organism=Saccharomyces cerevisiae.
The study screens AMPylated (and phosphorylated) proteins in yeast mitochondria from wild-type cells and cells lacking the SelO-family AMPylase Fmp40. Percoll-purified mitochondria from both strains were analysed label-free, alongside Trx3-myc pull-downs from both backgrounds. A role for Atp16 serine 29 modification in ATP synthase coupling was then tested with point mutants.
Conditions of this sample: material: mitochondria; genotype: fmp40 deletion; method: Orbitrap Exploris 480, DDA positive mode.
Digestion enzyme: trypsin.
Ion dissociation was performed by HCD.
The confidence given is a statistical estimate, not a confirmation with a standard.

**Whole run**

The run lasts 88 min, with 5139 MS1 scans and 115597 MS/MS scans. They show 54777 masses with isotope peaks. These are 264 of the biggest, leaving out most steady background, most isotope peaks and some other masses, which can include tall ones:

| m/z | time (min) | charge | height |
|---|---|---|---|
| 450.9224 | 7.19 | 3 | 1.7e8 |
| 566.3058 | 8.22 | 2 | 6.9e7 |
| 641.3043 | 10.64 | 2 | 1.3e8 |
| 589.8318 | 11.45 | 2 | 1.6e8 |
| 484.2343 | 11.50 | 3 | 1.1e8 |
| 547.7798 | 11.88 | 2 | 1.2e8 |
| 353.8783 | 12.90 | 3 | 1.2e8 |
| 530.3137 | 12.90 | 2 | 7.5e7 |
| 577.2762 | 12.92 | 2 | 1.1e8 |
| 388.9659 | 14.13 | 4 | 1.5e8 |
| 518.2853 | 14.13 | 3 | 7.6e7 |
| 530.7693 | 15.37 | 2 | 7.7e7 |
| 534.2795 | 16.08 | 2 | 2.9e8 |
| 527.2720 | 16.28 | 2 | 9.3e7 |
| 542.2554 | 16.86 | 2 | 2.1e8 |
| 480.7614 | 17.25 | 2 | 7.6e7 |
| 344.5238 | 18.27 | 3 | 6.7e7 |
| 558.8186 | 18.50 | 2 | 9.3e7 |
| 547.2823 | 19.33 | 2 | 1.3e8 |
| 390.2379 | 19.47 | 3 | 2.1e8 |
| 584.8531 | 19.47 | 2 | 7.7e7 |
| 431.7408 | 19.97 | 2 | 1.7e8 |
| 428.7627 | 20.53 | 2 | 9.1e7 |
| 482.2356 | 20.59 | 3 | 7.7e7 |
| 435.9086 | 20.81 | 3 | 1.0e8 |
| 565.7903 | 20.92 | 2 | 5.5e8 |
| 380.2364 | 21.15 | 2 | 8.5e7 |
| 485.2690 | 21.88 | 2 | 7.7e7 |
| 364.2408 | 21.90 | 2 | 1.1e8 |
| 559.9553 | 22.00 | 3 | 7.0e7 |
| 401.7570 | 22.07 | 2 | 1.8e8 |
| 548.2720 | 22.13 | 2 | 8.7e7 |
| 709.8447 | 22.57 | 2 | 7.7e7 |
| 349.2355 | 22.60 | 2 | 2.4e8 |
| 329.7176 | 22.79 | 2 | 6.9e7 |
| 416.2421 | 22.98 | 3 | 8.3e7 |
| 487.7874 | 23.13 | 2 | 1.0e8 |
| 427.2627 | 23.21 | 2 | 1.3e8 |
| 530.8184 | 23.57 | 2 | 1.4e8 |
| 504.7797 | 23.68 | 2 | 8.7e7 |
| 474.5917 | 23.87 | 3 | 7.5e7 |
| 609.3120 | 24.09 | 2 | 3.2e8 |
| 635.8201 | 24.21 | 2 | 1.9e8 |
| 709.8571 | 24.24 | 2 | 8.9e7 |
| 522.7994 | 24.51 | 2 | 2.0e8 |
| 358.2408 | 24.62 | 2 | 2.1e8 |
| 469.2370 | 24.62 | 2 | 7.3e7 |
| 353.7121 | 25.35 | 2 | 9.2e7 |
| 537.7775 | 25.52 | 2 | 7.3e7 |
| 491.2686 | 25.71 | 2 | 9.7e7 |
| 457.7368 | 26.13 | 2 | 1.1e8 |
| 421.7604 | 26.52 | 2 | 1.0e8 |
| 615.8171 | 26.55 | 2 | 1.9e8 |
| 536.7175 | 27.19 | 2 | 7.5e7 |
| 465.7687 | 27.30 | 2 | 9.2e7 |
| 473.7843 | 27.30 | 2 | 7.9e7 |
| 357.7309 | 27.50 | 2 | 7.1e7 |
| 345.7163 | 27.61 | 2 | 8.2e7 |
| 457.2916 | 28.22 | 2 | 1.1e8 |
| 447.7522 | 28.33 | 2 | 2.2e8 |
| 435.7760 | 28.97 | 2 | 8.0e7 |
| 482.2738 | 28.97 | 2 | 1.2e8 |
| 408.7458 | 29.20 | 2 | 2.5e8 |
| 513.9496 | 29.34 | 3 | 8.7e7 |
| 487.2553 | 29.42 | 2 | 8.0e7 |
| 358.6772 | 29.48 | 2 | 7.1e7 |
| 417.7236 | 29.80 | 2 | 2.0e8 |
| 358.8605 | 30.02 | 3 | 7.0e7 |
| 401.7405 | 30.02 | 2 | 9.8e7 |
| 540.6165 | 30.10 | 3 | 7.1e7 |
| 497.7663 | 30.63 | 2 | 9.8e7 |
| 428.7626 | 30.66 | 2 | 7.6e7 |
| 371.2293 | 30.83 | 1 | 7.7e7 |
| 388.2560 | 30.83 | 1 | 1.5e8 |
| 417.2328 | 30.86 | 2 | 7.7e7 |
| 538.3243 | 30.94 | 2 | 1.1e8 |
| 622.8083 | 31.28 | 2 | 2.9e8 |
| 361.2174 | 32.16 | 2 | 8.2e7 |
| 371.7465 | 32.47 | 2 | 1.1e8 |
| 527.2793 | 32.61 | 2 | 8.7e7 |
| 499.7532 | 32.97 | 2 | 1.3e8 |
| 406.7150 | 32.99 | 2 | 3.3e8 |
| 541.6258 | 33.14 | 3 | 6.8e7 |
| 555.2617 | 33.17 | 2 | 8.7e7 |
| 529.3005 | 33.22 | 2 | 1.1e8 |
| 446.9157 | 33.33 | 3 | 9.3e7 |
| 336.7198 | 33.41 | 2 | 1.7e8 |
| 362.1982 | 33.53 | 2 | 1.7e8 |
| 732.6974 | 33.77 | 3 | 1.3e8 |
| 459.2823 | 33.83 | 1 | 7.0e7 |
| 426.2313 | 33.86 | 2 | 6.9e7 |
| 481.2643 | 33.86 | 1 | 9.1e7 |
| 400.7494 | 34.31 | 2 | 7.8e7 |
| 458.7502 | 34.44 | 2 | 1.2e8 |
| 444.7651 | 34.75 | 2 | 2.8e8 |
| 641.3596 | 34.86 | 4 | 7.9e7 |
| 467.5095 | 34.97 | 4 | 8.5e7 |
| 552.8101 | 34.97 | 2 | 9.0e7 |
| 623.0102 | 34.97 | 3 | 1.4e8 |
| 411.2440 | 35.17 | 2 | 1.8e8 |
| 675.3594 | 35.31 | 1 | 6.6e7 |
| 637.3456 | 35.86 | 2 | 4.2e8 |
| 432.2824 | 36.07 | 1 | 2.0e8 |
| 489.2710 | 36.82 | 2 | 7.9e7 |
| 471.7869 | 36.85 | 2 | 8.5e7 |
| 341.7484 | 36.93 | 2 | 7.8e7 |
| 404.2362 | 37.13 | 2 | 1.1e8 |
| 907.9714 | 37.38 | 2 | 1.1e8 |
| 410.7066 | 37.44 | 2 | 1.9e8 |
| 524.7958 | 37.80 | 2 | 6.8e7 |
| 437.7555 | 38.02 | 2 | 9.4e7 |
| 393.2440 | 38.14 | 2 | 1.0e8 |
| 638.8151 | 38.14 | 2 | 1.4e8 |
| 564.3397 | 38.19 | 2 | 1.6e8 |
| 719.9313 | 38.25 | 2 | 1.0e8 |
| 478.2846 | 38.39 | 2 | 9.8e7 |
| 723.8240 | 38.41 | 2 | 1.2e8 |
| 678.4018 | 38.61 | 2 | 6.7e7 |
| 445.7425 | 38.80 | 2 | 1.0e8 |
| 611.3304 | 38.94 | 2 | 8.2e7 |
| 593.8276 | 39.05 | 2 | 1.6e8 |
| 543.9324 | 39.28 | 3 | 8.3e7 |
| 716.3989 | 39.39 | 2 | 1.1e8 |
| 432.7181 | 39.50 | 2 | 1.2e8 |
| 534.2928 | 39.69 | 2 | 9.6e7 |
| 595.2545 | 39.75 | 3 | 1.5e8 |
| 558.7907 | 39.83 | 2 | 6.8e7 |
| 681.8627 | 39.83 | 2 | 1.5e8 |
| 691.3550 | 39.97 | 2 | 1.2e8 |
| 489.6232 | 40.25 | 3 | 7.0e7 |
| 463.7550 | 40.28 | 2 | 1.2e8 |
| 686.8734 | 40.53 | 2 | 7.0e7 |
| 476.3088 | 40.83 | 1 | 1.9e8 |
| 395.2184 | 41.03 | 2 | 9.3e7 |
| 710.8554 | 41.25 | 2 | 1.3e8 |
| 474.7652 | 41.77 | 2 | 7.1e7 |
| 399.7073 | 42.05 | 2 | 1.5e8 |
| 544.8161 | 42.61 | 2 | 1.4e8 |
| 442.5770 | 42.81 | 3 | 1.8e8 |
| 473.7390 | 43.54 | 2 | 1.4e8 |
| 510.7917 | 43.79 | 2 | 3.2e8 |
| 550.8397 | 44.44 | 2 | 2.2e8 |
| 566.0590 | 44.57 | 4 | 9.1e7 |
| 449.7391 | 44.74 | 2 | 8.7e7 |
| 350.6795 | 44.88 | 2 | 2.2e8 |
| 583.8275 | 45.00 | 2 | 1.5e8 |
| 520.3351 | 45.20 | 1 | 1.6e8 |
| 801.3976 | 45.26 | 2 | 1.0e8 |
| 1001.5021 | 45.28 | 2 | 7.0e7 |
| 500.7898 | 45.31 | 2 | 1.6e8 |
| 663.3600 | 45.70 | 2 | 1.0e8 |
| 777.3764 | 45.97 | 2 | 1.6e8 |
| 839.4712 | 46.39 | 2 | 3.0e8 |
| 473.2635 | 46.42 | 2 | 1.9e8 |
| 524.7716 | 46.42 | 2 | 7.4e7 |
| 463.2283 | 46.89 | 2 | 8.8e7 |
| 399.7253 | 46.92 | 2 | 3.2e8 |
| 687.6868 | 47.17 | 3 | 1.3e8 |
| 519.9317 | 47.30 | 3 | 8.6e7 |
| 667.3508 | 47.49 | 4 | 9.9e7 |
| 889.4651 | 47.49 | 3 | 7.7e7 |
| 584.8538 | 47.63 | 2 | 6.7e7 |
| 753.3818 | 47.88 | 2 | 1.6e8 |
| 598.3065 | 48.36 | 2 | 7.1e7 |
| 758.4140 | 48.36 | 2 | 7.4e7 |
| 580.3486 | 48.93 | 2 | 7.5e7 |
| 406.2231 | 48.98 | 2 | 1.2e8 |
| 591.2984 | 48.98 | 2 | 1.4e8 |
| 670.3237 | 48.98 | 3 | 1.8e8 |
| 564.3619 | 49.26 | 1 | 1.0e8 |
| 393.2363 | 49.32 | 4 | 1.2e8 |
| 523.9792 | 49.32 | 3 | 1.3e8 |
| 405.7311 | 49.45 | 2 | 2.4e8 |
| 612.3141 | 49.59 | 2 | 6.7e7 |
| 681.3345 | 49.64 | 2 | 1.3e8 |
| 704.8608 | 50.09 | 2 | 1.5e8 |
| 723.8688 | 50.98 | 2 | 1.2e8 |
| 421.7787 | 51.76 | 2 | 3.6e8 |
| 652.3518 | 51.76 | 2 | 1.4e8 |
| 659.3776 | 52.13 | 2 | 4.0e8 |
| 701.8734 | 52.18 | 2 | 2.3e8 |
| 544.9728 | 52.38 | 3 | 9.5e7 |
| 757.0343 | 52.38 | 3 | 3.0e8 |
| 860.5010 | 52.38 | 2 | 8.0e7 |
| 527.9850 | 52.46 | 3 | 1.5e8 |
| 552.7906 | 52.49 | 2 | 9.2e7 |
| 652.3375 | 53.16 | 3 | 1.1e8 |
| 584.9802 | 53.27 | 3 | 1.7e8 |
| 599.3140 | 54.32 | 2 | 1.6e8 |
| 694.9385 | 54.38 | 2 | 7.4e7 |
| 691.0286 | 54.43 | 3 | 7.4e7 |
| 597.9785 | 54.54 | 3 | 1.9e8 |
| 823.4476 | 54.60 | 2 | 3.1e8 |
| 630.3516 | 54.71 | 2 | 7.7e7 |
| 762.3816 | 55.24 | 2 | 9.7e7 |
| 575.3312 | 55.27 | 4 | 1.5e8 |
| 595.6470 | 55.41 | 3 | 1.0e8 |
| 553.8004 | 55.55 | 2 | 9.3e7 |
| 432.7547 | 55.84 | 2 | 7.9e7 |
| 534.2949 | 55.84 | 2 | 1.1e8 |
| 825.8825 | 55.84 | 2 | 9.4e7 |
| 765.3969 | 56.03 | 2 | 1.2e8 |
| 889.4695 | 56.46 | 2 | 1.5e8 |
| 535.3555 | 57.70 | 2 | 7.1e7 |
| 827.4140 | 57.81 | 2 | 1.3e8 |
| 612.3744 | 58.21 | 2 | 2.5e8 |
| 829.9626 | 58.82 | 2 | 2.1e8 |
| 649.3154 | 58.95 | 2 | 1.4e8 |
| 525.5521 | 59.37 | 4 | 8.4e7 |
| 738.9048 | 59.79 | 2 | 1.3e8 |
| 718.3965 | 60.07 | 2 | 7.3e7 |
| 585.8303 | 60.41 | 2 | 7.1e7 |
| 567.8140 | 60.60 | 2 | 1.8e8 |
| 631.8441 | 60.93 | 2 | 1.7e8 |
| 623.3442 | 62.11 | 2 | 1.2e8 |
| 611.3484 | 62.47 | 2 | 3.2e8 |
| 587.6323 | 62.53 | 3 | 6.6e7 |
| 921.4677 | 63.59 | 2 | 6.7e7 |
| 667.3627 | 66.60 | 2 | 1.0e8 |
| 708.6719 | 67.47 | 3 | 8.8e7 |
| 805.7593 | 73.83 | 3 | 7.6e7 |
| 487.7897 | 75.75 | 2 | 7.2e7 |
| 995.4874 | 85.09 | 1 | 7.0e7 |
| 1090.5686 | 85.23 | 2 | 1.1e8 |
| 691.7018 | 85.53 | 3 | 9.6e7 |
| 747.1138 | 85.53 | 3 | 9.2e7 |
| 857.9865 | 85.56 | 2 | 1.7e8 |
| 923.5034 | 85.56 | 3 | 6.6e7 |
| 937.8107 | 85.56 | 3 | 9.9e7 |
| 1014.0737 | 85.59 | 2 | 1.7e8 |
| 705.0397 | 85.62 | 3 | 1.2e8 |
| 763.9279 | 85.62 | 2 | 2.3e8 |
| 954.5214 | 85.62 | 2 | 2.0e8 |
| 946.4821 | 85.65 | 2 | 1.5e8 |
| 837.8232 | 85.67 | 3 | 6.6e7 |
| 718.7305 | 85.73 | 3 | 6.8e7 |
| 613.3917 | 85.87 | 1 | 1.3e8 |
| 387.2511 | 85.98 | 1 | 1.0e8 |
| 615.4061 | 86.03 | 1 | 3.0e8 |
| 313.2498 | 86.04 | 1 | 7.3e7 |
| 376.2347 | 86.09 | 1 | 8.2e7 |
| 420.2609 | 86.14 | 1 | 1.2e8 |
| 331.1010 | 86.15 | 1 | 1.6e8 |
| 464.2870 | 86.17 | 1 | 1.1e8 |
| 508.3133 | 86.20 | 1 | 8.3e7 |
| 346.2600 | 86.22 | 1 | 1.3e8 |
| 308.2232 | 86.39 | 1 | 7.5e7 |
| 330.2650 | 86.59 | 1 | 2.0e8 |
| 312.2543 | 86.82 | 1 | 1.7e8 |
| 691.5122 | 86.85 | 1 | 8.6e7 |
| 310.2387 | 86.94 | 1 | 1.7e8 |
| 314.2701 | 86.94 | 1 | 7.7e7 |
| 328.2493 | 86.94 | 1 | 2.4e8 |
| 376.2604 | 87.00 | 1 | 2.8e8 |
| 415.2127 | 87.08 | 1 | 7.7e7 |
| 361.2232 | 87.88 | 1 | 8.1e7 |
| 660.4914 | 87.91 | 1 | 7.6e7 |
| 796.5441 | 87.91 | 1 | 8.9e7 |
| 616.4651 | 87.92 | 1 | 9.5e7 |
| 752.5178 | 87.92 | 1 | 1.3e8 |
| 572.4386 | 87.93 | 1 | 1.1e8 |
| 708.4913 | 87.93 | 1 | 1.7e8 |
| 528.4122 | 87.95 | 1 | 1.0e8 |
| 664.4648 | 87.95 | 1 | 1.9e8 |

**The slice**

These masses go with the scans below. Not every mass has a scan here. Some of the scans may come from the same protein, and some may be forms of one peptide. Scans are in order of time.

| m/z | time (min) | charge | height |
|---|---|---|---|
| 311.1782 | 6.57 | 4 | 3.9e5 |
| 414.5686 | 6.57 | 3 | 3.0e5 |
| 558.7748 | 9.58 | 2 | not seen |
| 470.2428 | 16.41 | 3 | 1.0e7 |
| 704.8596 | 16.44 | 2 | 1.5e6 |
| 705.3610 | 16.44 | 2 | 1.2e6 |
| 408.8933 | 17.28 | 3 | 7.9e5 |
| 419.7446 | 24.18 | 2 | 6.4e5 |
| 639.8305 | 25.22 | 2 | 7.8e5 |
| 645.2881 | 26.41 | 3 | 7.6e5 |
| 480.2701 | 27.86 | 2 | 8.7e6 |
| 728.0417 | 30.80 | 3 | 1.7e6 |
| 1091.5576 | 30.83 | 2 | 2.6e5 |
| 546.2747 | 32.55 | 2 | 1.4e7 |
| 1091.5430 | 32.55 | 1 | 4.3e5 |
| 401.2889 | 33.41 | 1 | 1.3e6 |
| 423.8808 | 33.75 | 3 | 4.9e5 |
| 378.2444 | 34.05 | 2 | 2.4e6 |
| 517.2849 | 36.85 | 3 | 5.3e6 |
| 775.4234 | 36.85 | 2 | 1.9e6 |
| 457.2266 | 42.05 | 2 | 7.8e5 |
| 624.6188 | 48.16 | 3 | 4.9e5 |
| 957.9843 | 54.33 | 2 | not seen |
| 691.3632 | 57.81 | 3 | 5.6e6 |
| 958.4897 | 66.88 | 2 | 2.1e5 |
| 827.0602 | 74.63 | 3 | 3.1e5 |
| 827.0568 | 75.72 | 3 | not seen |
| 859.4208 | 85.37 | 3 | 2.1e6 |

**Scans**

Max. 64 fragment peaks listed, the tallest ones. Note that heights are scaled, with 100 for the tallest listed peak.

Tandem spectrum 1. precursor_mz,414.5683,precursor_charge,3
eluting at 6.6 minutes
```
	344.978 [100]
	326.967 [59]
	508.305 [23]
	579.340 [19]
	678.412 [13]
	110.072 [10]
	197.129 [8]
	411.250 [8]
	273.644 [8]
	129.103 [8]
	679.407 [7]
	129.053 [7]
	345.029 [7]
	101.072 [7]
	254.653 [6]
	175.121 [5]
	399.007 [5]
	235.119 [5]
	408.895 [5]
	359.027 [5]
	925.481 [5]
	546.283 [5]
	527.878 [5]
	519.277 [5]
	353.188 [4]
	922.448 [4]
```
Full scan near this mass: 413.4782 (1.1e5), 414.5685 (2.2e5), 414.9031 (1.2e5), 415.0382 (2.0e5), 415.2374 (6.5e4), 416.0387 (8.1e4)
Peak labels: 175.121 (y(1) +R) | 411.250 (y(3) +HV) | 508.305 (y(4) +P) | 254.653 (y(4)++) | 579.340 (y(5) +A) | 678.412 (y(6) +V) | 353.188 (b(3)-NH3) | 546.283 (b(5)-H2O) | 273.644 (b(5)-H2O++) | 101.072 (a(1)) | 408.895 (p-NH3+++) | 110.072 (immonium H)
Best candidate: QLQGHVAPHVR
Confidence in the match: near certain, 99%
Alternatives: none
Protein: Glycerol-3-phosphate dehydrogenase [NAD(+)] 2, mitochondrial (GPD2, P41911)

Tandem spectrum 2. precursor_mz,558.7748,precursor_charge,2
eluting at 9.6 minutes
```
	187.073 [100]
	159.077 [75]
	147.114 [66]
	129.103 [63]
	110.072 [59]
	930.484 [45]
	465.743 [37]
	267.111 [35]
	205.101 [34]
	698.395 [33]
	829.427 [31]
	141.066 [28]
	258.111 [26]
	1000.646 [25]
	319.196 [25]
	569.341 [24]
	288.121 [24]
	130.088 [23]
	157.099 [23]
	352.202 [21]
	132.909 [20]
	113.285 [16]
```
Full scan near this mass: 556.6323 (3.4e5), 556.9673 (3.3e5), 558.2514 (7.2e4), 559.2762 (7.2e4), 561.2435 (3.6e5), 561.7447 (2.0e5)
Peak labels: 147.114 (y(1) +K) | 319.196 (y(3) +AT) | 569.341 (y(5) +HI) | 698.395 (y(6) +E) | 829.427 (y(7) +M) | 930.484 (y(8) +T) | 465.743 (y(8)++) | 187.073 (b(2) +GE) | 288.121 (b(3) +T) | 129.103 (y(1)-H2O) | 130.088 (y(1)-NH3) | 159.077 (a(2)) | 267.111 (EH internal) | 110.072 (immonium H)
Best candidate: GETMEHIATK
Confidence in the match: near certain, 99%
Alternatives: none
Protein: Mitochondrial import inner membrane translocase subunit TIM44 (TIM44, Q01852)

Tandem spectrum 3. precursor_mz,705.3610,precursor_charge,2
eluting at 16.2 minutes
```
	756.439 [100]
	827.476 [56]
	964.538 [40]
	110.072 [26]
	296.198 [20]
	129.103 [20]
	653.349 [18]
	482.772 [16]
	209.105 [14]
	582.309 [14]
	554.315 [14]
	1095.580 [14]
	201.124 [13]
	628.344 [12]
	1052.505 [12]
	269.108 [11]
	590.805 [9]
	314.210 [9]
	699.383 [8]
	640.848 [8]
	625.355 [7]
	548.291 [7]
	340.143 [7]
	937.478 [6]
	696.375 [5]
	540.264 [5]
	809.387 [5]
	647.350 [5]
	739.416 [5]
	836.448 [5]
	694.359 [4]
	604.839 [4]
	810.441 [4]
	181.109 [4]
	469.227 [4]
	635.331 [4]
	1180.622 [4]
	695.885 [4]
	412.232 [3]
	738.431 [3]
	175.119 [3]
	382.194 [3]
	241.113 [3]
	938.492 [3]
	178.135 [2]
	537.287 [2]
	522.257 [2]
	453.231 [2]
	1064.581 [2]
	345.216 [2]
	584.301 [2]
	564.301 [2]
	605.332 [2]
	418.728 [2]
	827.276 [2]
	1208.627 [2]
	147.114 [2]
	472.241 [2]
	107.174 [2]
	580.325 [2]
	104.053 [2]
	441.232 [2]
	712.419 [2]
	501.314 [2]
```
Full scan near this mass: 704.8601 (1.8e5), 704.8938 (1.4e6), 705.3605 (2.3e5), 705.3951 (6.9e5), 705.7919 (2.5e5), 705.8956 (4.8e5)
Peak labels: 175.119 (y(1) +R) | 694.359 (y(5)) | 809.387 (y(6) +D) | 937.478 (y(7) +K) | 1052.505 (y(8) +D) | 1180.622 (y(9) +K) | 590.805 (y(9)++) | 647.350 (y(10)++ +L) | 472.241 (b(4)) | 201.124 (a(2))
Best candidate: DLKDKDNYLER at M+1
Confidence in the match: very likely, 90%
Alternatives: none
Protein: Large ribosomal subunit protein bL32m (MRPL32, P25348)

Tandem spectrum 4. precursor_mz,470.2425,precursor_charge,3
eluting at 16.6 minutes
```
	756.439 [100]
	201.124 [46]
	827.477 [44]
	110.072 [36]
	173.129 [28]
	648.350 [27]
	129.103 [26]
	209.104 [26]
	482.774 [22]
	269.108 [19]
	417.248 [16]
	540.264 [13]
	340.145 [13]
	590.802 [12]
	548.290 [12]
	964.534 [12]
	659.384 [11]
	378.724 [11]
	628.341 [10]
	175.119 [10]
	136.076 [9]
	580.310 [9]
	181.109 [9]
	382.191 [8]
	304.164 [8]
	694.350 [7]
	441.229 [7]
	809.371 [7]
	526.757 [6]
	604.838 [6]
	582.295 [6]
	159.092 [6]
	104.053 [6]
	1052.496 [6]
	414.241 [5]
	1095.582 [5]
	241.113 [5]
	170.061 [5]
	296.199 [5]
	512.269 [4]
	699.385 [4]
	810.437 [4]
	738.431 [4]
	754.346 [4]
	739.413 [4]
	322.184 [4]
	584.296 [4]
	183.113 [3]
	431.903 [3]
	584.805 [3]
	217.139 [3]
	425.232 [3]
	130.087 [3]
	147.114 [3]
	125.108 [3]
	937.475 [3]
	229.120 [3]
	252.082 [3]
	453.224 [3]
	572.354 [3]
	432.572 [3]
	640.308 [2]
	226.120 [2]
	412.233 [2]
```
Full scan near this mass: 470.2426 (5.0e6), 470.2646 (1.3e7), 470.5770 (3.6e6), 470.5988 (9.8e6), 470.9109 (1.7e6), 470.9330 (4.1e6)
Peak labels: 175.119 (y(1) +R) | 304.164 (y(2) +E) | 417.248 (y(3) +L) | 580.310 (y(4) +Y) | 694.350 (y(5) +N) | 809.371 (y(6) +D) | 937.475 (y(7) +K) | 1052.496 (y(8) +D) | 526.757 (y(8)++) | 590.802 (y(9)++ +K) | 229.120 (b(2) +DL) | 582.295 (y(9)-NH3++) | 201.124 (a(2)) | 136.076 (immonium Y)
Best candidate: DLKDKDNYLER
Confidence in the match: near certain, 99%
Alternatives: none
Protein: Large ribosomal subunit protein bL32m (MRPL32, P25348)

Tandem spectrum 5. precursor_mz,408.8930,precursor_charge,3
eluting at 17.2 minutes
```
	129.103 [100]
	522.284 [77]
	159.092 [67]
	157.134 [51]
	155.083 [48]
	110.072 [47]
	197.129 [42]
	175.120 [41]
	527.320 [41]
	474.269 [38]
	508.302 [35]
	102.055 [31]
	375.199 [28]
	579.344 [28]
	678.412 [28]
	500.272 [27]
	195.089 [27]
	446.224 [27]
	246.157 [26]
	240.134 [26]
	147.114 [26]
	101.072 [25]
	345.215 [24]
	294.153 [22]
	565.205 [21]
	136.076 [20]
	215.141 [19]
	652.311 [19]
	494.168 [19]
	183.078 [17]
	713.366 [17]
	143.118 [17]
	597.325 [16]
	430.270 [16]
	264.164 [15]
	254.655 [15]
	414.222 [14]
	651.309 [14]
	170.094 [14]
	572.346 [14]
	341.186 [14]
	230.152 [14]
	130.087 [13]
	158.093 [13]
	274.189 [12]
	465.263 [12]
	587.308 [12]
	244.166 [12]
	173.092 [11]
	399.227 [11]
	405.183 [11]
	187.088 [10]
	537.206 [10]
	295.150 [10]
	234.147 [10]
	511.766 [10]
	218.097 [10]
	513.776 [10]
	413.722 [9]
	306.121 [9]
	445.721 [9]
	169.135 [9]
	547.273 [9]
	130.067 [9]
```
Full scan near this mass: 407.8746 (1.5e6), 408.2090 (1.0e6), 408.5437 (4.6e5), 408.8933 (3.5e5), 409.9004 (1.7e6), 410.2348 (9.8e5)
Compared with scan 1, the neutral mass is about 17.03 Da lighter. The peaks in common include scan 1's y(1), y(4), y(4)++, y(5) and y(6).
Peak labels: 175.120 (y(1) +R) | 274.189 (y(2) +V) | 508.302 (y(4) +PH) | 254.655 (y(4)++) | 579.344 (y(5) +A) | 678.412 (y(6) +V) | 547.273 (b(5)) | 158.093 (y(1)-NH3) | 197.129 (a(2)) | 101.072 (immonium Q) | 110.072 (immonium H)
Best candidate: (-17.03)-QLQGHVAPHVR
Confidence in the match: near certain, 99%
Alternatives: none
Protein: Glycerol-3-phosphate dehydrogenase [NAD(+)] 2, mitochondrial (GPD2, P41911)
Probable co-eluting peptide: KELEPVPPVSK [z=3] - 147.114 (y(1)) | 234.147 (y(2)) | 430.270 (y(4)) | 500.272 (b(4)) | 527.320 (y(5)) | 597.325 (b(5))

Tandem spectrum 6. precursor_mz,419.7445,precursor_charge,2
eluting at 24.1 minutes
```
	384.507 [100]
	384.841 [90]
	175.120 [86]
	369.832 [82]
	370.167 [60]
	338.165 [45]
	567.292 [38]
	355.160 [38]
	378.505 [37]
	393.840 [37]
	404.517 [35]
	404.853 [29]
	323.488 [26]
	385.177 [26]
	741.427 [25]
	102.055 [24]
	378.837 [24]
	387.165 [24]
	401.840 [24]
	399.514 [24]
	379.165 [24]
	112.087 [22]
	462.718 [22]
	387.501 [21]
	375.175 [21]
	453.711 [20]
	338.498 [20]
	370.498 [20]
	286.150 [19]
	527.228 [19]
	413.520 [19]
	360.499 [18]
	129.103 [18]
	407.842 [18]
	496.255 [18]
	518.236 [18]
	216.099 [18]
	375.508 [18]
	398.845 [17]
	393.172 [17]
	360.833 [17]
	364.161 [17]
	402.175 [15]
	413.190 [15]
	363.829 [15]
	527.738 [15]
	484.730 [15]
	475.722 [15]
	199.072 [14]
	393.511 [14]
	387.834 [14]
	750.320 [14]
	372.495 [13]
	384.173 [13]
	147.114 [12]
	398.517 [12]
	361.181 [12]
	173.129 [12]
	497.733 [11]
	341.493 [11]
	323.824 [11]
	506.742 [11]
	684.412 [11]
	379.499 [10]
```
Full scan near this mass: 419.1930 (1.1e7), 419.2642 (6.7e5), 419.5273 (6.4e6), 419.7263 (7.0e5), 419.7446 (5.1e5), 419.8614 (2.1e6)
Peak labels: 175.120 (y(1) +R) | 361.181 (y(3) +GE) | 684.412 (y(6) +PLL) | 741.427 (y(7) +G) | 286.150 (y(2)-H2O) | 102.055 (immonium E) | 112.087 (immonium R-NH3)
Best candidate: PGPLLGER
Confidence in the match: toss-up, 60%
Alternatives: something unlisted (toss-up, 40%)
Protein: Protein FMP52, mitochondrial (FMP52, P40008), if the peptide is right

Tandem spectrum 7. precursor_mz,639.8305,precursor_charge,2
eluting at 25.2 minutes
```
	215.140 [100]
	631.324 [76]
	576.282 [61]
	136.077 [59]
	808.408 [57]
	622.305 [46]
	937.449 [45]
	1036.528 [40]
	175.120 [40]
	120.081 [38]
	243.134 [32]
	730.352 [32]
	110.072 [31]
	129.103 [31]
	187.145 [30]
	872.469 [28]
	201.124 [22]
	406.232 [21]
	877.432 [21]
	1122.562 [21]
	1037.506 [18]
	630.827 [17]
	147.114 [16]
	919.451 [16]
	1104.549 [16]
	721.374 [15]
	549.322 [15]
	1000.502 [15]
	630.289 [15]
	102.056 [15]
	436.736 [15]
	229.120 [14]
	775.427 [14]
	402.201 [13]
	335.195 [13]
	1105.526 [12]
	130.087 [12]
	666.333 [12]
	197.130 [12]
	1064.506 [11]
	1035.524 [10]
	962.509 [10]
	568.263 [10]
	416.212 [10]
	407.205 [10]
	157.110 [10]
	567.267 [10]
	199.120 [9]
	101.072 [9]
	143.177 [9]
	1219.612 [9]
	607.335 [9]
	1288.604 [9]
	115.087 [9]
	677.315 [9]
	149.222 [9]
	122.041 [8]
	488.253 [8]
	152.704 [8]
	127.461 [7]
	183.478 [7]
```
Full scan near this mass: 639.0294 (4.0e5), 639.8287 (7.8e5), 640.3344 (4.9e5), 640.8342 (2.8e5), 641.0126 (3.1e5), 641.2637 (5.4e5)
Peak labels: 147.114 (y(1) +K) | 335.195 (y(3) +TS) | 406.232 (y(4) +A) | 622.305 (y(6) +TD) | 721.374 (y(7) +V) | 808.408 (y(8) +S) | 937.449 (y(9) +E) | 1036.528 (y(10) +V) | 243.134 (b(2) +EI) | 129.103 (y(1)-H2O) | 130.087 (y(1)-NH3) | 919.451 (y(9)-H2O) | 102.056 (a(1)) | 215.140 (a(2)) | 630.827 (p-H2O++)
Best candidate: EIVESVTDATSK
Confidence in the match: near certain, 99%
Alternatives: none
Protein: Phosphatidate cytidylyltransferase (CDS1, P38221)

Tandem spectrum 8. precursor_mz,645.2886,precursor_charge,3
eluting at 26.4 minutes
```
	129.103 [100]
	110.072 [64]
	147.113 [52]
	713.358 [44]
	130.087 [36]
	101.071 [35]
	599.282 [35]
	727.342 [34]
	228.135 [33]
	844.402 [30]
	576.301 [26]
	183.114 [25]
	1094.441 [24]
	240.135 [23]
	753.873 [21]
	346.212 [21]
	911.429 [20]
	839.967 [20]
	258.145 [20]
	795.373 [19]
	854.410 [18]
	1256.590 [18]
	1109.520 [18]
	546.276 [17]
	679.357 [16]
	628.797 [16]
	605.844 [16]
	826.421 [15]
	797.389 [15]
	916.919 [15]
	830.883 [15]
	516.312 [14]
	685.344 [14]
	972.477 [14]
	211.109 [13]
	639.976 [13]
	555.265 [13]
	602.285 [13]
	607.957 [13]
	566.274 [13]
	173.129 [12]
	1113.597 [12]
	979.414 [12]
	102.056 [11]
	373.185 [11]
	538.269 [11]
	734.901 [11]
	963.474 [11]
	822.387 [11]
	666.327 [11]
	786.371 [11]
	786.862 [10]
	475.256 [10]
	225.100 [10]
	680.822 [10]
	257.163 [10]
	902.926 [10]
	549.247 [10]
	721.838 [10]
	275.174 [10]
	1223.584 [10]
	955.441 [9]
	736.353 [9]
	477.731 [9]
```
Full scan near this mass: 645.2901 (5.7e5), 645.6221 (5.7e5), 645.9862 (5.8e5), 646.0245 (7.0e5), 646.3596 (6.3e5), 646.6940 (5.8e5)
Peak labels: 147.113 (y(1) +K) | 979.414 (y(8)) | 1094.441 (y(9) +D) | 916.919 (y(15)++) | 373.185 (b(3) +TRD) | 599.282 (b(5) +PE) | 727.342 (b(6) +Q) | 955.441 (b(8) +ID) | 129.103 (y(1)-H2O) | 130.087 (y(1)-NH3) | 101.071 (immonium Q) | 102.056 (immonium E)
Best candidate: TRDPEQIDDDETEGWK
Confidence in the match: very likely, 90%
Alternatives: none
Protein: Mitochondrial import inner membrane translocase subunit TIM44 (TIM44, Q01852)

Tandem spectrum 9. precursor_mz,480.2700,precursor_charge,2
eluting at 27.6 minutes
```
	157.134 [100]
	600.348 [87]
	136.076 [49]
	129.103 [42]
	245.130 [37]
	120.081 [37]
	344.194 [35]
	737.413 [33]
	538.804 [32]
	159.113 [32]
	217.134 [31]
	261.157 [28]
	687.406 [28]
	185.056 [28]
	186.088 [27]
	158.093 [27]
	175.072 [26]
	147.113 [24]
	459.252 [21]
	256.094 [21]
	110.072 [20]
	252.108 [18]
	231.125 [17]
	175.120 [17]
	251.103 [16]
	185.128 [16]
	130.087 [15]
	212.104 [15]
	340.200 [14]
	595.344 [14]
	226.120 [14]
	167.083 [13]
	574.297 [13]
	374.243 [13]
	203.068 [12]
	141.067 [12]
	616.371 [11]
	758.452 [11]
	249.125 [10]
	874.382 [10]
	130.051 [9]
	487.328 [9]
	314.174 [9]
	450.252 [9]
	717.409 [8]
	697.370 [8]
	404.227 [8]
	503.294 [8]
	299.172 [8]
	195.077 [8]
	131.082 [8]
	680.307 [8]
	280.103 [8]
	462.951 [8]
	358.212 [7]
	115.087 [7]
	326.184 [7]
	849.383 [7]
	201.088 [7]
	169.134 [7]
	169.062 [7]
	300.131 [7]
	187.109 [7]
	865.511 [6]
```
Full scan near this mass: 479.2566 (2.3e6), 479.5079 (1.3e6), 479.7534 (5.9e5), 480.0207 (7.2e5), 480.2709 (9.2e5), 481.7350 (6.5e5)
Peak labels: none made
Best candidate: no confident match

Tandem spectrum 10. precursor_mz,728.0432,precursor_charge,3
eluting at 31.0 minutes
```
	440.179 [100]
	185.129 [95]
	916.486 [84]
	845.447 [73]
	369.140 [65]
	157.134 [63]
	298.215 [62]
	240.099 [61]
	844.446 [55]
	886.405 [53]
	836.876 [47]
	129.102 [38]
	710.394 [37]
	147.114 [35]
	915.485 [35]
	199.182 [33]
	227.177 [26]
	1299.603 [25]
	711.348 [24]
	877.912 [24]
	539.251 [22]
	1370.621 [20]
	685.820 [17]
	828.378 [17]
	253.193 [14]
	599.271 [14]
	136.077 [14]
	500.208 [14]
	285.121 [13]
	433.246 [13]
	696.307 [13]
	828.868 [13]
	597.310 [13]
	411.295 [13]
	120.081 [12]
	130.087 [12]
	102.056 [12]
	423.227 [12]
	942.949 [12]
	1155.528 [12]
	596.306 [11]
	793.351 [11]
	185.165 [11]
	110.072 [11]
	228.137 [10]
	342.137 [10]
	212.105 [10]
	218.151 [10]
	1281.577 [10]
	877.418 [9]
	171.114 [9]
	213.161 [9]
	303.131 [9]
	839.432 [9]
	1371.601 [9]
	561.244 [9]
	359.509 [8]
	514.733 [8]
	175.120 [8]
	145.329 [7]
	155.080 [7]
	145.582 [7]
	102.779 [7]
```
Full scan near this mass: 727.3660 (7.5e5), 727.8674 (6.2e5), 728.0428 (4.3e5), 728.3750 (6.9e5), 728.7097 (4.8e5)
Peak labels: 147.114 (y(1) +K) | 218.151 (y(2) +A) | 433.246 (y(4) +SQ) | 596.306 (y(5) +Y) | 839.432 (y(7) +KD) | 1155.528 (y(10) +NSD) | 1299.603 (y(12) +GS) | 1370.621 (y(13) +A) | 685.820 (y(13)++) | 793.351 (y(15)++ +NT) | 836.876 (y(16)++ +S) | 886.405 (y(17)++ +V) | 942.949 (y(18)++ +I) | 185.129 (b(2) +AL) | 298.215 (b(3) +L) | 411.295 (b(4) +I) | 129.102 (y(1)-H2O) | 130.087 (y(1)-NH3) | 1281.577 (y(12)-H2O) | 877.418 (y(17)-H2O++) | 877.912 (y(17)-NH3++) | 157.134 (a(2)) | 285.121 (SNT-H2O internal) | 303.131 (SNT internal) | 136.077 (immonium Y)
Best candidate: ALLIVSNTAGSNSDKDYSQAK
Confidence in the match: near certain, 99%
Alternatives: none
Protein: Phosphatidylglycerophosphatase GEP4, mitochondrial (GEP4, P38812)

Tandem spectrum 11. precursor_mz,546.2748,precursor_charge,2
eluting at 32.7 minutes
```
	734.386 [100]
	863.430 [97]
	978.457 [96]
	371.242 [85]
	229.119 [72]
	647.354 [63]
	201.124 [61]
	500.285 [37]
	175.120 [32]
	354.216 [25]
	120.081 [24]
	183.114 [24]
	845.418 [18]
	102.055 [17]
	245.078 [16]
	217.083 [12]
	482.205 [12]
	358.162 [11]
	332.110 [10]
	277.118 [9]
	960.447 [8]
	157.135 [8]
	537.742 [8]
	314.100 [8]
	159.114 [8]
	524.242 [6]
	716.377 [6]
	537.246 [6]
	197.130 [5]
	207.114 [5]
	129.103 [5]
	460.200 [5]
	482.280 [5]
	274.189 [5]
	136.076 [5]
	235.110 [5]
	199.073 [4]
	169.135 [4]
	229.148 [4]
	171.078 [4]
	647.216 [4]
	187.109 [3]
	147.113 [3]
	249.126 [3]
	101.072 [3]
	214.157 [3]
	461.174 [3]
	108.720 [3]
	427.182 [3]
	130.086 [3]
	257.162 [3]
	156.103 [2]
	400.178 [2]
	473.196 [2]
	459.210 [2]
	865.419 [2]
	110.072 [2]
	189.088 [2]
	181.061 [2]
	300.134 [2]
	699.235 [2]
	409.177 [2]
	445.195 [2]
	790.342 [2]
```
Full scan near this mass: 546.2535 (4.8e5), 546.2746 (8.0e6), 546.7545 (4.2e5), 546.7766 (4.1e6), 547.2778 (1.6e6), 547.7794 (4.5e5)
Peak labels: 175.120 (y(1) +R) | 274.189 (y(2) +V) | 371.242 (y(3) +P) | 500.285 (y(4) +E) | 647.354 (y(5) +F) | 734.386 (y(6) +S) | 863.430 (y(7) +E) | 978.457 (y(8) +D) | 229.119 (b(2) +LD) | 358.162 (b(3) +E) | 445.195 (b(4) +S) | 257.162 (y(2)-NH3) | 354.216 (y(3)-NH3) | 482.280 (y(4)-H2O) | 716.377 (y(6)-H2O) | 845.418 (y(7)-H2O) | 960.447 (y(8)-H2O) | 427.182 (b(4)-H2O) | 201.124 (a(2)) | 169.135 (PV-CO internal) | 189.088 (ES-CO internal) | 197.130 (PV internal) | 199.073 (ES-H2O internal) | 207.114 (SF-CO internal) | 217.083 (ES internal) | 235.110 (SF internal) | 245.078 (DE internal) | 249.126 (FE-CO internal) | 277.118 (FE internal) | 314.100 (DES-H2O internal) | 332.110 (DES internal) | 102.055 (immonium E) | 120.081 (immonium F)
Best candidate: LDESFEPVR
Confidence in the match: near certain, 99%
Alternatives: none
Protein: Mitochondrial import inner membrane translocase subunit TIM44 (TIM44, Q01852)

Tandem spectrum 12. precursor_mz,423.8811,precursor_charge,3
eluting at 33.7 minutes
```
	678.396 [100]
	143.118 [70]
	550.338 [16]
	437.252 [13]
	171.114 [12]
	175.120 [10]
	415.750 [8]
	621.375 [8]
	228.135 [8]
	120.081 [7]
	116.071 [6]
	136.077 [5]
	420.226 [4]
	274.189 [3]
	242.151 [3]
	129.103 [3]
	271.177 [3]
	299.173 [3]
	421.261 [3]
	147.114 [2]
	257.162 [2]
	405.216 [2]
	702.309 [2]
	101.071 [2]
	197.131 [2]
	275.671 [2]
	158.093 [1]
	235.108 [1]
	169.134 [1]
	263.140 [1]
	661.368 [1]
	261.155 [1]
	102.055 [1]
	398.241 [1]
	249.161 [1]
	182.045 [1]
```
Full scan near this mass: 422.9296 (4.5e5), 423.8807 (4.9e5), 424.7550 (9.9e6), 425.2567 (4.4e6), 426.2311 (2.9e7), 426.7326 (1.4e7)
Peak labels: 175.120 (y(1) +R) | 274.189 (y(2) +V) | 421.261 (y(3) +F) | 702.309 (b(6)) | 158.093 (y(1)-NH3) | 257.162 (y(2)-NH3) | 102.055 (a(1)) | 120.081 (immonium F)
Best candidate: ERATEDFFVR
Confidence in the match: very likely, 90%
Alternatives: none
Protein: F(1)-ATPase inhibitor IF(1), mitochondrial (INH1, P01097)

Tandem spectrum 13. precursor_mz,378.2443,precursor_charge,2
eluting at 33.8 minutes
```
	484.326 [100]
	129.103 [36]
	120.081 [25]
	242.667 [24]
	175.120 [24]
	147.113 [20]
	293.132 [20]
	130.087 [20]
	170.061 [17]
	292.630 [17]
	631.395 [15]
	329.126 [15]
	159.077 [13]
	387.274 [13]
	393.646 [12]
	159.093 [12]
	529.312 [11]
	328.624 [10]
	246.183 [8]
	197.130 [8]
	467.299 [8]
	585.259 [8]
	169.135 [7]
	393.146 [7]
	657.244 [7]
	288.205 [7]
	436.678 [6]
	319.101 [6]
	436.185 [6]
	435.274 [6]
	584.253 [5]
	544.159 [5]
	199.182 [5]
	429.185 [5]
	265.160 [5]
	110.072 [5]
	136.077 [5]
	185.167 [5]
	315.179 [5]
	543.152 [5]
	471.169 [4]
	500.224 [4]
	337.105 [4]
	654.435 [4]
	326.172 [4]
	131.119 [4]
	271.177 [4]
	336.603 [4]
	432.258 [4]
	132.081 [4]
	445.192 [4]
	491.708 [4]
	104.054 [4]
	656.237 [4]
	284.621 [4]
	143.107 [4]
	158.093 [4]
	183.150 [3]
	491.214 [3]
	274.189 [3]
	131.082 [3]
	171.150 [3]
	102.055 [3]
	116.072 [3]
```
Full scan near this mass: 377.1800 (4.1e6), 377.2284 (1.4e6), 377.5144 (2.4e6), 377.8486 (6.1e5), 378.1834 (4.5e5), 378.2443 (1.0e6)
Peak labels: 175.120 (y(1) +R) | 288.205 (y(2) +L) | 387.274 (y(3) +V) | 484.326 (y(4) +P) | 242.667 (y(4)++) | 654.435 (y(6) +GI) | 159.077 (b(2) +TG) | 158.093 (y(1)-NH3) | 271.177 (y(2)-NH3) | 467.299 (y(4)-NH3) | 131.082 (a(2))
Best candidate: TGIPVLR
Confidence in the match: near certain, 99%
Alternatives: none
Protein: Phosphatidylglycerophosphatase GEP4, mitochondrial (GEP4, P38812)

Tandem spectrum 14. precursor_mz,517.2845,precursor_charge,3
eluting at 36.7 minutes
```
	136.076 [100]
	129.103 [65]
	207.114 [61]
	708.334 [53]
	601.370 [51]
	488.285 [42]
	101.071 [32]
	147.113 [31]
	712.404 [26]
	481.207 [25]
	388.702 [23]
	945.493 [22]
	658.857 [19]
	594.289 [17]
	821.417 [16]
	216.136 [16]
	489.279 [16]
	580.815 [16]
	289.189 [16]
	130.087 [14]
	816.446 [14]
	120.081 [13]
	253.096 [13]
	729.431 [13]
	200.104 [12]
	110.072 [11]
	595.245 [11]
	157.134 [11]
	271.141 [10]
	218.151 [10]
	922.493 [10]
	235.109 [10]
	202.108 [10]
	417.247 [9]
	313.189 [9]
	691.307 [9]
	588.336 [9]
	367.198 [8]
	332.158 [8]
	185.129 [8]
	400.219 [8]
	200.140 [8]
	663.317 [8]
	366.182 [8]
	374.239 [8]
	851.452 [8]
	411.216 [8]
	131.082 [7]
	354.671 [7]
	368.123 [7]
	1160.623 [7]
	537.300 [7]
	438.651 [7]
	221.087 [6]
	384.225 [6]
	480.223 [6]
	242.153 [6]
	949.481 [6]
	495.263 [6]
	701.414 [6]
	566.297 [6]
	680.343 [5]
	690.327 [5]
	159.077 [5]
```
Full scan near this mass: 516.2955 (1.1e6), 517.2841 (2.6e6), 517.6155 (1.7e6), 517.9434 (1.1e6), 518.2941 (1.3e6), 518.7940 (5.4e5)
Peak labels: 147.113 (y(1) +K) | 218.151 (y(2) +A) | 289.189 (y(3) +A) | 417.247 (y(4) +Q) | 488.285 (y(5) +A) | 601.370 (y(6) +L) | 729.431 (y(7) +Q) | 366.182 (b(3) +IDH) | 481.207 (b(4) +D) | 594.289 (b(5) +L) | 708.334 (b(6) +N) | 354.671 (b(6)++) | 821.417 (b(7) +L) | 411.216 (b(7)++) | 949.481 (b(8) +Q) | 129.103 (y(1)-H2O) | 130.087 (y(1)-NH3) | 200.140 (y(2)-H2O) | 400.219 (y(4)-NH3) | 712.404 (y(7)-NH3) | 690.327 (b(6)-H2O) | 691.307 (b(6)-NH3) | 566.297 (a(5)) | 680.343 (a(6)) | 271.141 (AQA internal) | 313.189 (QLA internal) | 368.123 (DHD internal) | 384.225 (LAQA internal) | 480.223 (HDLN internal) | 101.071 (immonium Q) | 110.072 (immonium H)
Best candidate: IDHDLNLQLAQAAK
Confidence in the match: near certain, 99%
Alternatives: none
Protein: Protein FMP52, mitochondrial (FMP52, P40008)

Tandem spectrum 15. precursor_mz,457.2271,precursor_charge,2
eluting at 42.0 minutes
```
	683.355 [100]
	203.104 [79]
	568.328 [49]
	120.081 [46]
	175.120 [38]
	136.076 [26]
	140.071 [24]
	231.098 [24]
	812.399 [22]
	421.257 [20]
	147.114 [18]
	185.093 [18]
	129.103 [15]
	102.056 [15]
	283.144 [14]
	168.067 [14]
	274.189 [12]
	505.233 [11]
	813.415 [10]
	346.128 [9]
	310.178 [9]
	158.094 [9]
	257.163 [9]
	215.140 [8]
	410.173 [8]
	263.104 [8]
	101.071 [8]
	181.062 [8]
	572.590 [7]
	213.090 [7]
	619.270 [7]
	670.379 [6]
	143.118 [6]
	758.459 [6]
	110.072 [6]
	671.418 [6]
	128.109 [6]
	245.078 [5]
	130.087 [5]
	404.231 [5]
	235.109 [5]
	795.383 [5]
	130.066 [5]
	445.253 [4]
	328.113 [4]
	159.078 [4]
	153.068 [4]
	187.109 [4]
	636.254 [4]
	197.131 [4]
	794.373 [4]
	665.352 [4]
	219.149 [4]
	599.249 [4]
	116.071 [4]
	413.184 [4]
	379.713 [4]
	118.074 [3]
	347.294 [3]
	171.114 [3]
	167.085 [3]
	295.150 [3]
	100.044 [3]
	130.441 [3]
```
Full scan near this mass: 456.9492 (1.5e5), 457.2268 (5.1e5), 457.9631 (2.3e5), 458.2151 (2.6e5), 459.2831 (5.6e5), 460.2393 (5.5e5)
Relative to scan 12, the neutral mass is about 356.18 Da lighter. Recurring here: that scan's y(1), y(2) and y(3). Moved by the same mass: that scan's b(6) to 346.128 (b(3) here).
Peak labels: 175.120 (y(1) +R) | 274.189 (y(2) +V) | 421.257 (y(3) +F) | 568.328 (y(4) +F) | 683.355 (y(5) +D) | 812.399 (y(6) +E) | 231.098 (b(2) +TE) | 346.128 (b(3) +D) | 158.094 (y(1)-NH3) | 257.163 (y(2)-NH3) | 404.231 (y(3)-NH3) | 213.090 (b(2)-H2O) | 328.113 (b(3)-H2O) | 203.104 (a(2)) | 235.109 (DF-CO internal) | 245.078 (ED internal) | 263.104 (DF internal) | 410.173 (DFF internal) | 102.056 (immonium E) | 120.081 (immonium F)
Best candidate: TEDFFVR
Confidence in the match: near certain, 99%
Alternatives: none
Protein: F(1)-ATPase inhibitor IF(1), mitochondrial (INH1, P01097)

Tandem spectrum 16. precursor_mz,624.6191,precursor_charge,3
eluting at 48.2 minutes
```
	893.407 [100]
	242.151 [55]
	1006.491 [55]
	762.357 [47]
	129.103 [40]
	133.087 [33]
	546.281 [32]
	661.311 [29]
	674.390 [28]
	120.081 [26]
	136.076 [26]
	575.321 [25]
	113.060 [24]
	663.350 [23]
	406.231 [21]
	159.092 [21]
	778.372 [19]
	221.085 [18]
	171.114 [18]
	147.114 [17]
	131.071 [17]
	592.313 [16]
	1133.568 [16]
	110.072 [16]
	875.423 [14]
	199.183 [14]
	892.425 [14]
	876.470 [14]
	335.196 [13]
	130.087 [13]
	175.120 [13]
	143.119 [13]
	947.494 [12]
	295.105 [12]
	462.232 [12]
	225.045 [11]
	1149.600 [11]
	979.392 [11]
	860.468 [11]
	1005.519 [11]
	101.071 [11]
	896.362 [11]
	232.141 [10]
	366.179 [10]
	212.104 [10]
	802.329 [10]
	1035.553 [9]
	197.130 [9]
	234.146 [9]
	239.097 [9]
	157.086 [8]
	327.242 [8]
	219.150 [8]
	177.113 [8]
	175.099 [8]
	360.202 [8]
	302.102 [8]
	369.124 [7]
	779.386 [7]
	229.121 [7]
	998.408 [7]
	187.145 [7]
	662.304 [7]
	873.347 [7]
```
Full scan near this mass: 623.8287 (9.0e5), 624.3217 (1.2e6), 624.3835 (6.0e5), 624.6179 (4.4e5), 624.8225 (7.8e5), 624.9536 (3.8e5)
Peak labels: 175.120 (y(1) +R) | 232.141 (y(2) +G) | 360.202 (y(3) +Q) | 546.281 (y(4) +W) | 661.311 (y(5) +D) | 762.357 (y(6) +T) | 229.121 (b(2) +LD) | 366.179 (b(3) +H) | 896.362 (b(8)) | 979.392 (b(9)-H2O) | 101.071 (immonium Q) | 110.072 (immonium H) | 159.092 (immonium W)
Best candidate: LDHWDGN(+0.98)GTLTDWQGR
Confidence in the match: very likely, 90%
Alternatives: none
Protein: Bis(5'-adenosyl)-triphosphatase (HNT2, P49775)

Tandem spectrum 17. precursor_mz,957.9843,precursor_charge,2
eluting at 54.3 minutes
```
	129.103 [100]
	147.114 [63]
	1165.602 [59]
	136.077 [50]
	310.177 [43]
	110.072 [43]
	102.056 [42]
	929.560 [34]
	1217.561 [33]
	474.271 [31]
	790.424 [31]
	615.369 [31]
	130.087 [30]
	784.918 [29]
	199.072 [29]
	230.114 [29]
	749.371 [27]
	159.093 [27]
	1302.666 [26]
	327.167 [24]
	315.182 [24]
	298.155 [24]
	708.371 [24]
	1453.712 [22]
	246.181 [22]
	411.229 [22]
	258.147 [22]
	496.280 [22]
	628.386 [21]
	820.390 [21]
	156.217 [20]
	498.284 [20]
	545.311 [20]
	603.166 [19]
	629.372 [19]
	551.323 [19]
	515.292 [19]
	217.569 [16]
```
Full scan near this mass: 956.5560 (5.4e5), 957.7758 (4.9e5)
Peak labels: 147.114 (y(1) +K) | 474.271 (y(4) +AQQ) | 545.311 (y(5) +A) | 708.371 (y(6) +Y) | 1165.602 (y(10)) | 315.182 (b(2) +KW) | 749.371 (b(6)) | 820.390 (b(14)++) | 129.103 (y(1)-H2O) | 130.087 (y(1)-NH3) | 258.147 (y(2)-NH3) | 790.424 (y(7)-NH3) | 298.155 (b(2)-NH3) | 102.056 (immonium E) | 136.077 (immonium Y) | 159.093 (immonium W)
Best candidate: KWFSEAPFNVYAAQQK at M+1
Confidence in the match: very likely, 90%
Alternatives: none
Protein: Mitochondrial import inner membrane translocase subunit TIM44 (TIM44, Q01852)

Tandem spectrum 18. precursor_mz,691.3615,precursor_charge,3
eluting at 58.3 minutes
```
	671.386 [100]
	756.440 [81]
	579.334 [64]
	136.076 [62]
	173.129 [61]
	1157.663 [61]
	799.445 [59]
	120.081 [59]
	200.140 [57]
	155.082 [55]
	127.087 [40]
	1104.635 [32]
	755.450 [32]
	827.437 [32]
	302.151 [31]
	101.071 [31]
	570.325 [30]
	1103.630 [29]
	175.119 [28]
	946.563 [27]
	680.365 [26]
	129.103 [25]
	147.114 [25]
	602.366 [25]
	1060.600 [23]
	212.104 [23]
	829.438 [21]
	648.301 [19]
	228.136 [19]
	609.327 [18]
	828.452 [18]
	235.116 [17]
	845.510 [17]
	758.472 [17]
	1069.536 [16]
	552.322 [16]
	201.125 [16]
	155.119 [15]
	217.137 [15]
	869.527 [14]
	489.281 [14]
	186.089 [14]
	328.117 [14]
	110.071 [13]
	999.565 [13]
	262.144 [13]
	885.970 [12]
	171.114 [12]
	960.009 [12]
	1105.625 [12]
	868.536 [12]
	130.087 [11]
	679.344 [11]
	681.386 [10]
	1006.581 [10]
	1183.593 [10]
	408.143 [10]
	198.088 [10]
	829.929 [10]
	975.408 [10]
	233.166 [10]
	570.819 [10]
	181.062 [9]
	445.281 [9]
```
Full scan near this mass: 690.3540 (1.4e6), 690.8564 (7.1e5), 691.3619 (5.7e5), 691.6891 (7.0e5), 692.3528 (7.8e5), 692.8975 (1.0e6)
Peak labels: 175.119 (y(1) +R) | 756.440 (y(6)) | 869.527 (y(7) +L) | 1006.581 (y(8) +H) | 1103.630 (y(9) +P) | 552.322 (y(9)++) | 885.970 (y(14)++) | 155.082 (b(2) +GP) | 302.151 (b(3) +F) | 200.140 (y(3)-NH3++) | 127.087 (a(2)) | 408.143 (DYE internal) | 110.071 (immonium H) | 120.081 (immonium F) | 136.076 (immonium Y) | 1104.635 (y(9) 13C)
Best candidate: GPFIDYEFPHLPNELKR
Confidence in the match: very likely, 90%
Alternatives: none
Protein: Cytochrome c mitochondrial import factor CYC2 (CYC2, P38909)
Probable co-eluting peptide: SLNNQFASFIDK [z=2] - 147.114 (y(1)) | 201.125 (b(2)) | 609.327 (y(5)) | 680.365 (y(6)) | 827.437 (y(7)) | 1069.536 (y(9))

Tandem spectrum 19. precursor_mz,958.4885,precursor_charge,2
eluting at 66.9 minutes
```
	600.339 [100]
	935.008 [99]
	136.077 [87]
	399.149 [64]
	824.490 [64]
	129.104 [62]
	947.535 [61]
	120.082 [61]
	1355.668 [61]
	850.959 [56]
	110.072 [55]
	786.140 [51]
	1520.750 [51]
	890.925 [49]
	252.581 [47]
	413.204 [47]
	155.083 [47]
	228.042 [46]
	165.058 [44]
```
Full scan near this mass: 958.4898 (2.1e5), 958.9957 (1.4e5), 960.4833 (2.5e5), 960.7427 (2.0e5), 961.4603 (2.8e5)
Compared with scan 18, this peptide measures about 156.10 Da lighter. Recurring here: scan 18's b(2). Shifted by that mass: scan 18's y(6) to 600.339 (y(5) here), y(9) to 947.535 (y(8) here).
Peak labels: 600.339 (y(5)) | 947.535 (y(8) +PHL) | 155.083 (b(2) +GP) | 129.104 (y(1)-H2O) | 110.072 (immonium H) | 120.082 (immonium F) | 136.077 (immonium Y)
Best candidate: GPFIDYEFPHLPNELK
Confidence in the match: toss-up, 60%
Alternatives: something unlisted (toss-up, 40%)
Protein: Cytochrome c mitochondrial import factor CYC2 (CYC2, P38909), if the peptide is right

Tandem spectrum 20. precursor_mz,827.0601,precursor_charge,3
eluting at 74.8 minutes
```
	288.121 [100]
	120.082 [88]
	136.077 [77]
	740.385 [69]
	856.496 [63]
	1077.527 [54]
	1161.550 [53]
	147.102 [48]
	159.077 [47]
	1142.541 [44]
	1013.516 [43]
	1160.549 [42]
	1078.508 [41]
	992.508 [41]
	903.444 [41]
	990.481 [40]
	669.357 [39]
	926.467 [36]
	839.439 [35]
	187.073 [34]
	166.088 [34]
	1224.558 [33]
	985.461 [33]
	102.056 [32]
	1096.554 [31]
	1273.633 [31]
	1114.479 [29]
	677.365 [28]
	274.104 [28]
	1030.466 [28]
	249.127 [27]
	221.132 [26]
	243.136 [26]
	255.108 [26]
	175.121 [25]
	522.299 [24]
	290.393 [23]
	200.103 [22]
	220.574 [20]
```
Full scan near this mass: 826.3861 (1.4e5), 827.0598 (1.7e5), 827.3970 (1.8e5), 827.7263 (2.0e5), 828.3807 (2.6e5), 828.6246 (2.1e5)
Peak labels: 175.121 (y(1) +R) | 522.299 (y(4) +VFT) | 669.357 (y(5) +M(+15.99)) | 740.385 (y(6) +A) | 903.444 (y(7) +Y) | 990.481 (y(8) +S) | 1077.527 (y(9) +S) | 1224.558 (y(10) +M(+15.99)) | 159.077 (b(2) +TG) | 288.121 (b(3) +E) | 1142.541 (b(12)) | 1013.516 (y(9)-CH4SO) | 1160.549 (y(10)-CH4SO) | 1273.633 (y(11)-CH4SO) | 200.103 (AAG internal) | 102.056 (immonium E) | 120.082 (immonium F) | 136.077 (immonium Y) | 1161.550 (y(10)-CH4SO 13C)
Best candidate: TGEIAAGDEANILM(+15.99)SSYAM(+15.99)VFTR
Confidence in the match: very likely, 90%
Alternatives: none
Protein: Mitochondrial import inner membrane translocase subunit TIM44 (TIM44, Q01852)

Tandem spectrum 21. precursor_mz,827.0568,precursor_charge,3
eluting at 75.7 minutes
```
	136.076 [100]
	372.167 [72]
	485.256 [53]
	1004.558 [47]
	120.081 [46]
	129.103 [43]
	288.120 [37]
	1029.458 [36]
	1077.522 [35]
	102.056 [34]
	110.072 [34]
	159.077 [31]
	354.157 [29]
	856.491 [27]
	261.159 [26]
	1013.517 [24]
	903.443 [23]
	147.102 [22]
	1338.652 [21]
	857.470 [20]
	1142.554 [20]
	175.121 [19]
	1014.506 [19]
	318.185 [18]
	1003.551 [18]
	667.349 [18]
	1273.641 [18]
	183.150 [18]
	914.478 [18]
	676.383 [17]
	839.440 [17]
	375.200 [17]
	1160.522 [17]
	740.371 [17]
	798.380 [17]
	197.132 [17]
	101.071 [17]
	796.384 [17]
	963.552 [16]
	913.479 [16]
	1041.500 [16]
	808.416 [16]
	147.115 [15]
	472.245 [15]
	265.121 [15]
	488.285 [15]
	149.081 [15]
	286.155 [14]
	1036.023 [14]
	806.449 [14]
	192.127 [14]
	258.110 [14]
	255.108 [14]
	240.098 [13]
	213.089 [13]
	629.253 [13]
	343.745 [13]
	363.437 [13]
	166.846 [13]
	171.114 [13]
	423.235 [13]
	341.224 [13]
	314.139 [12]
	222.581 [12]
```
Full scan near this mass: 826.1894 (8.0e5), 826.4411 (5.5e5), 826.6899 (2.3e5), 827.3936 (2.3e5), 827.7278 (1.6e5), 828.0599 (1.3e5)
The same precursor as scan 20. Shared peaks include scan 20's b(2), b(3), b(12), y(1), y(6), y(7) and y(9).
Peak labels: 175.121 (y(1) +R) | 423.235 (y(3) +FT) | 740.371 (y(6) +AM(+15.99)V) | 903.443 (y(7) +Y) | 1077.522 (y(9) +SS) | 159.077 (b(2) +TG) | 288.120 (b(3) +E) | 472.245 (b(5) +IA) | 1029.458 (b(11)) | 1142.554 (b(12) +I) | 676.383 (y(6)-CH4SO) | 1013.517 (y(9)-CH4SO) | 1273.641 (y(11)-CH4SO) | 102.056 (immonium E) | 120.081 (immonium F) | 136.076 (immonium Y)
Best candidate: TGEIAAGDEANILM(+15.99)SSYAM(+15.99)VFTR
Confidence in the match: very likely, 90%
Alternatives: none
Protein: Mitochondrial import inner membrane translocase subunit TIM44 (TIM44, Q01852)

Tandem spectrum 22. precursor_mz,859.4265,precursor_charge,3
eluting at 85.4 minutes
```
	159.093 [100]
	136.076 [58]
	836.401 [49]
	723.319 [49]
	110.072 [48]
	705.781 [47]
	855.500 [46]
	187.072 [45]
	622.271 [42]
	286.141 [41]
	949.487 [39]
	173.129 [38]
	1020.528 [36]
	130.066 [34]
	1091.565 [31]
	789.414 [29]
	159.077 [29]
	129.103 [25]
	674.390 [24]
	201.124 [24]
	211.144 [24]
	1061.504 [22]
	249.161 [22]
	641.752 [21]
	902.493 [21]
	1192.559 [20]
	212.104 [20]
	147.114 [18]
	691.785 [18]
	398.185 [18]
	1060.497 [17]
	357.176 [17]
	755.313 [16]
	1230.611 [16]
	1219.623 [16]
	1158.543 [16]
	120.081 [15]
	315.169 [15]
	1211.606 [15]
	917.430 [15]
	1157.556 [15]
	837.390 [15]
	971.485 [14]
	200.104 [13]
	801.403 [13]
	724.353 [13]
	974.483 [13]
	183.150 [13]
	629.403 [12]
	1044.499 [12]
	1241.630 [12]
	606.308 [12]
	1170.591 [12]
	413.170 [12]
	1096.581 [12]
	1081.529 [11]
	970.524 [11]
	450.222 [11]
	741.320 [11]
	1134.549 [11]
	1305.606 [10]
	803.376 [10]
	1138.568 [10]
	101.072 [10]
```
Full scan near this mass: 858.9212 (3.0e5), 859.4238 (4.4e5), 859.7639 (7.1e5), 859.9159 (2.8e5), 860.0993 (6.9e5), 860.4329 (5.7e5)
Peak labels: 974.483 (y(8)) | 1061.504 (y(9) +S) | 1192.559 (y(10) +M) | 1157.556 (b(12)) | 801.403 (b(16)++) | 1044.499 (y(9)-NH3) | 836.401 (b(17)-NH3++) | 120.081 (immonium F) | 136.076 (immonium Y)
Best candidate: KTGEIAAGDEANILMSSYAMVFTR at M+1
Confidence in the match: toss-up, 60%
Alternatives: something unlisted (toss-up, 40%)
Protein: Mitochondrial import inner membrane translocase subunit TIM44 (TIM44, Q01852), if the peptide is right

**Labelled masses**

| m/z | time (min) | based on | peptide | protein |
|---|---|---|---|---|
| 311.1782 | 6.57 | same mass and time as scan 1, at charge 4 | QLQGHVAPHVR | GPD2 |
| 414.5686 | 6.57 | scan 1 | QLQGHVAPHVR | GPD2 |
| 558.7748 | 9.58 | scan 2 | GETMEHIATK | TIM44 |
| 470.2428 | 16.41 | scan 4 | DLKDKDNYLER | MRPL32 |
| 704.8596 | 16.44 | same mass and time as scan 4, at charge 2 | DLKDKDNYLER | MRPL32 |
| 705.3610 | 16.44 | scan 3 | DLKDKDNYLER at M+1 | MRPL32 |
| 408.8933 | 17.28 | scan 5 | (-17.03)-QLQGHVAPHVR | GPD2 |
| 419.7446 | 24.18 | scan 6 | PGPLLGER (uncertain) | FMP52, if the peptide is right |
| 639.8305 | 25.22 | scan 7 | EIVESVTDATSK | CDS1 |
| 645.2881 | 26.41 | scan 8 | TRDPEQIDDDETEGWK | TIM44 |
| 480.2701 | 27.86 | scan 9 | no label | - |
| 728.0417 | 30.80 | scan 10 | ALLIVSNTAGSNSDKDYSQAK | GEP4 |
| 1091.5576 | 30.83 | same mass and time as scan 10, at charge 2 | ALLIVSNTAGSNSDKDYSQAK | GEP4 |
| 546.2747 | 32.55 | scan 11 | LDESFEPVR | TIM44 |
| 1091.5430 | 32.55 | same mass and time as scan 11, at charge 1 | LDESFEPVR | TIM44 |
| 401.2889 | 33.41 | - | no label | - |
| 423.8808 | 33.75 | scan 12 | ERATEDFFVR | INH1 |
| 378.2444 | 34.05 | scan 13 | TGIPVLR | GEP4 |
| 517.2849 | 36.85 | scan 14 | IDHDLNLQLAQAAK | FMP52 |
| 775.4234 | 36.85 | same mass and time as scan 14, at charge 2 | IDHDLNLQLAQAAK | FMP52 |
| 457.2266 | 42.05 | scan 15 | TEDFFVR | INH1 |
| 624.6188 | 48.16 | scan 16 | LDHWDGN(+0.98)GTLTDWQGR | HNT2 |
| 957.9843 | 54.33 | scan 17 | KWFSEAPFNVYAAQQK at M+1 | TIM44 |
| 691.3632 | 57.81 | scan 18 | GPFIDYEFPHLPNELKR | CYC2 |
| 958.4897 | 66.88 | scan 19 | GPFIDYEFPHLPNELK (uncertain) | CYC2, if the peptide is right |
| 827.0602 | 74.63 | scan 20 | TGEIAAGDEANILM(+15.99)SSYAM(+15.99)VFTR | TIM44 |
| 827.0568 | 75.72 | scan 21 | TGEIAAGDEANILM(+15.99)SSYAM(+15.99)VFTR | TIM44 |
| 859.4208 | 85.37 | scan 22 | KTGEIAAGDEANILMSSYAMVFTR at M+1 (uncertain) | TIM44, if the peptide is right |

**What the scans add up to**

- Scans 2, 8, 11, 17, 20 and 21: 5 peptides of Mitochondrial import inner membrane translocase subunit TIM44 (TIM44, Q01852). These scans cover residues 113-122, 143-151, 315-330 and 382-418 of its 431 residues. Scan 22 may belong here too.
- Scans 10 and 13: 2 peptides of Phosphatidylglycerophosphatase GEP4, mitochondrial (GEP4, P38812). These scans cover residues 77-97 and 103-109 of its 185 residues.
- Scans 12 and 15: 2 peptides of F(1)-ATPase inhibitor IF(1), mitochondrial (INH1, P01097). These scans cover residues 43-52 of its 85 residues.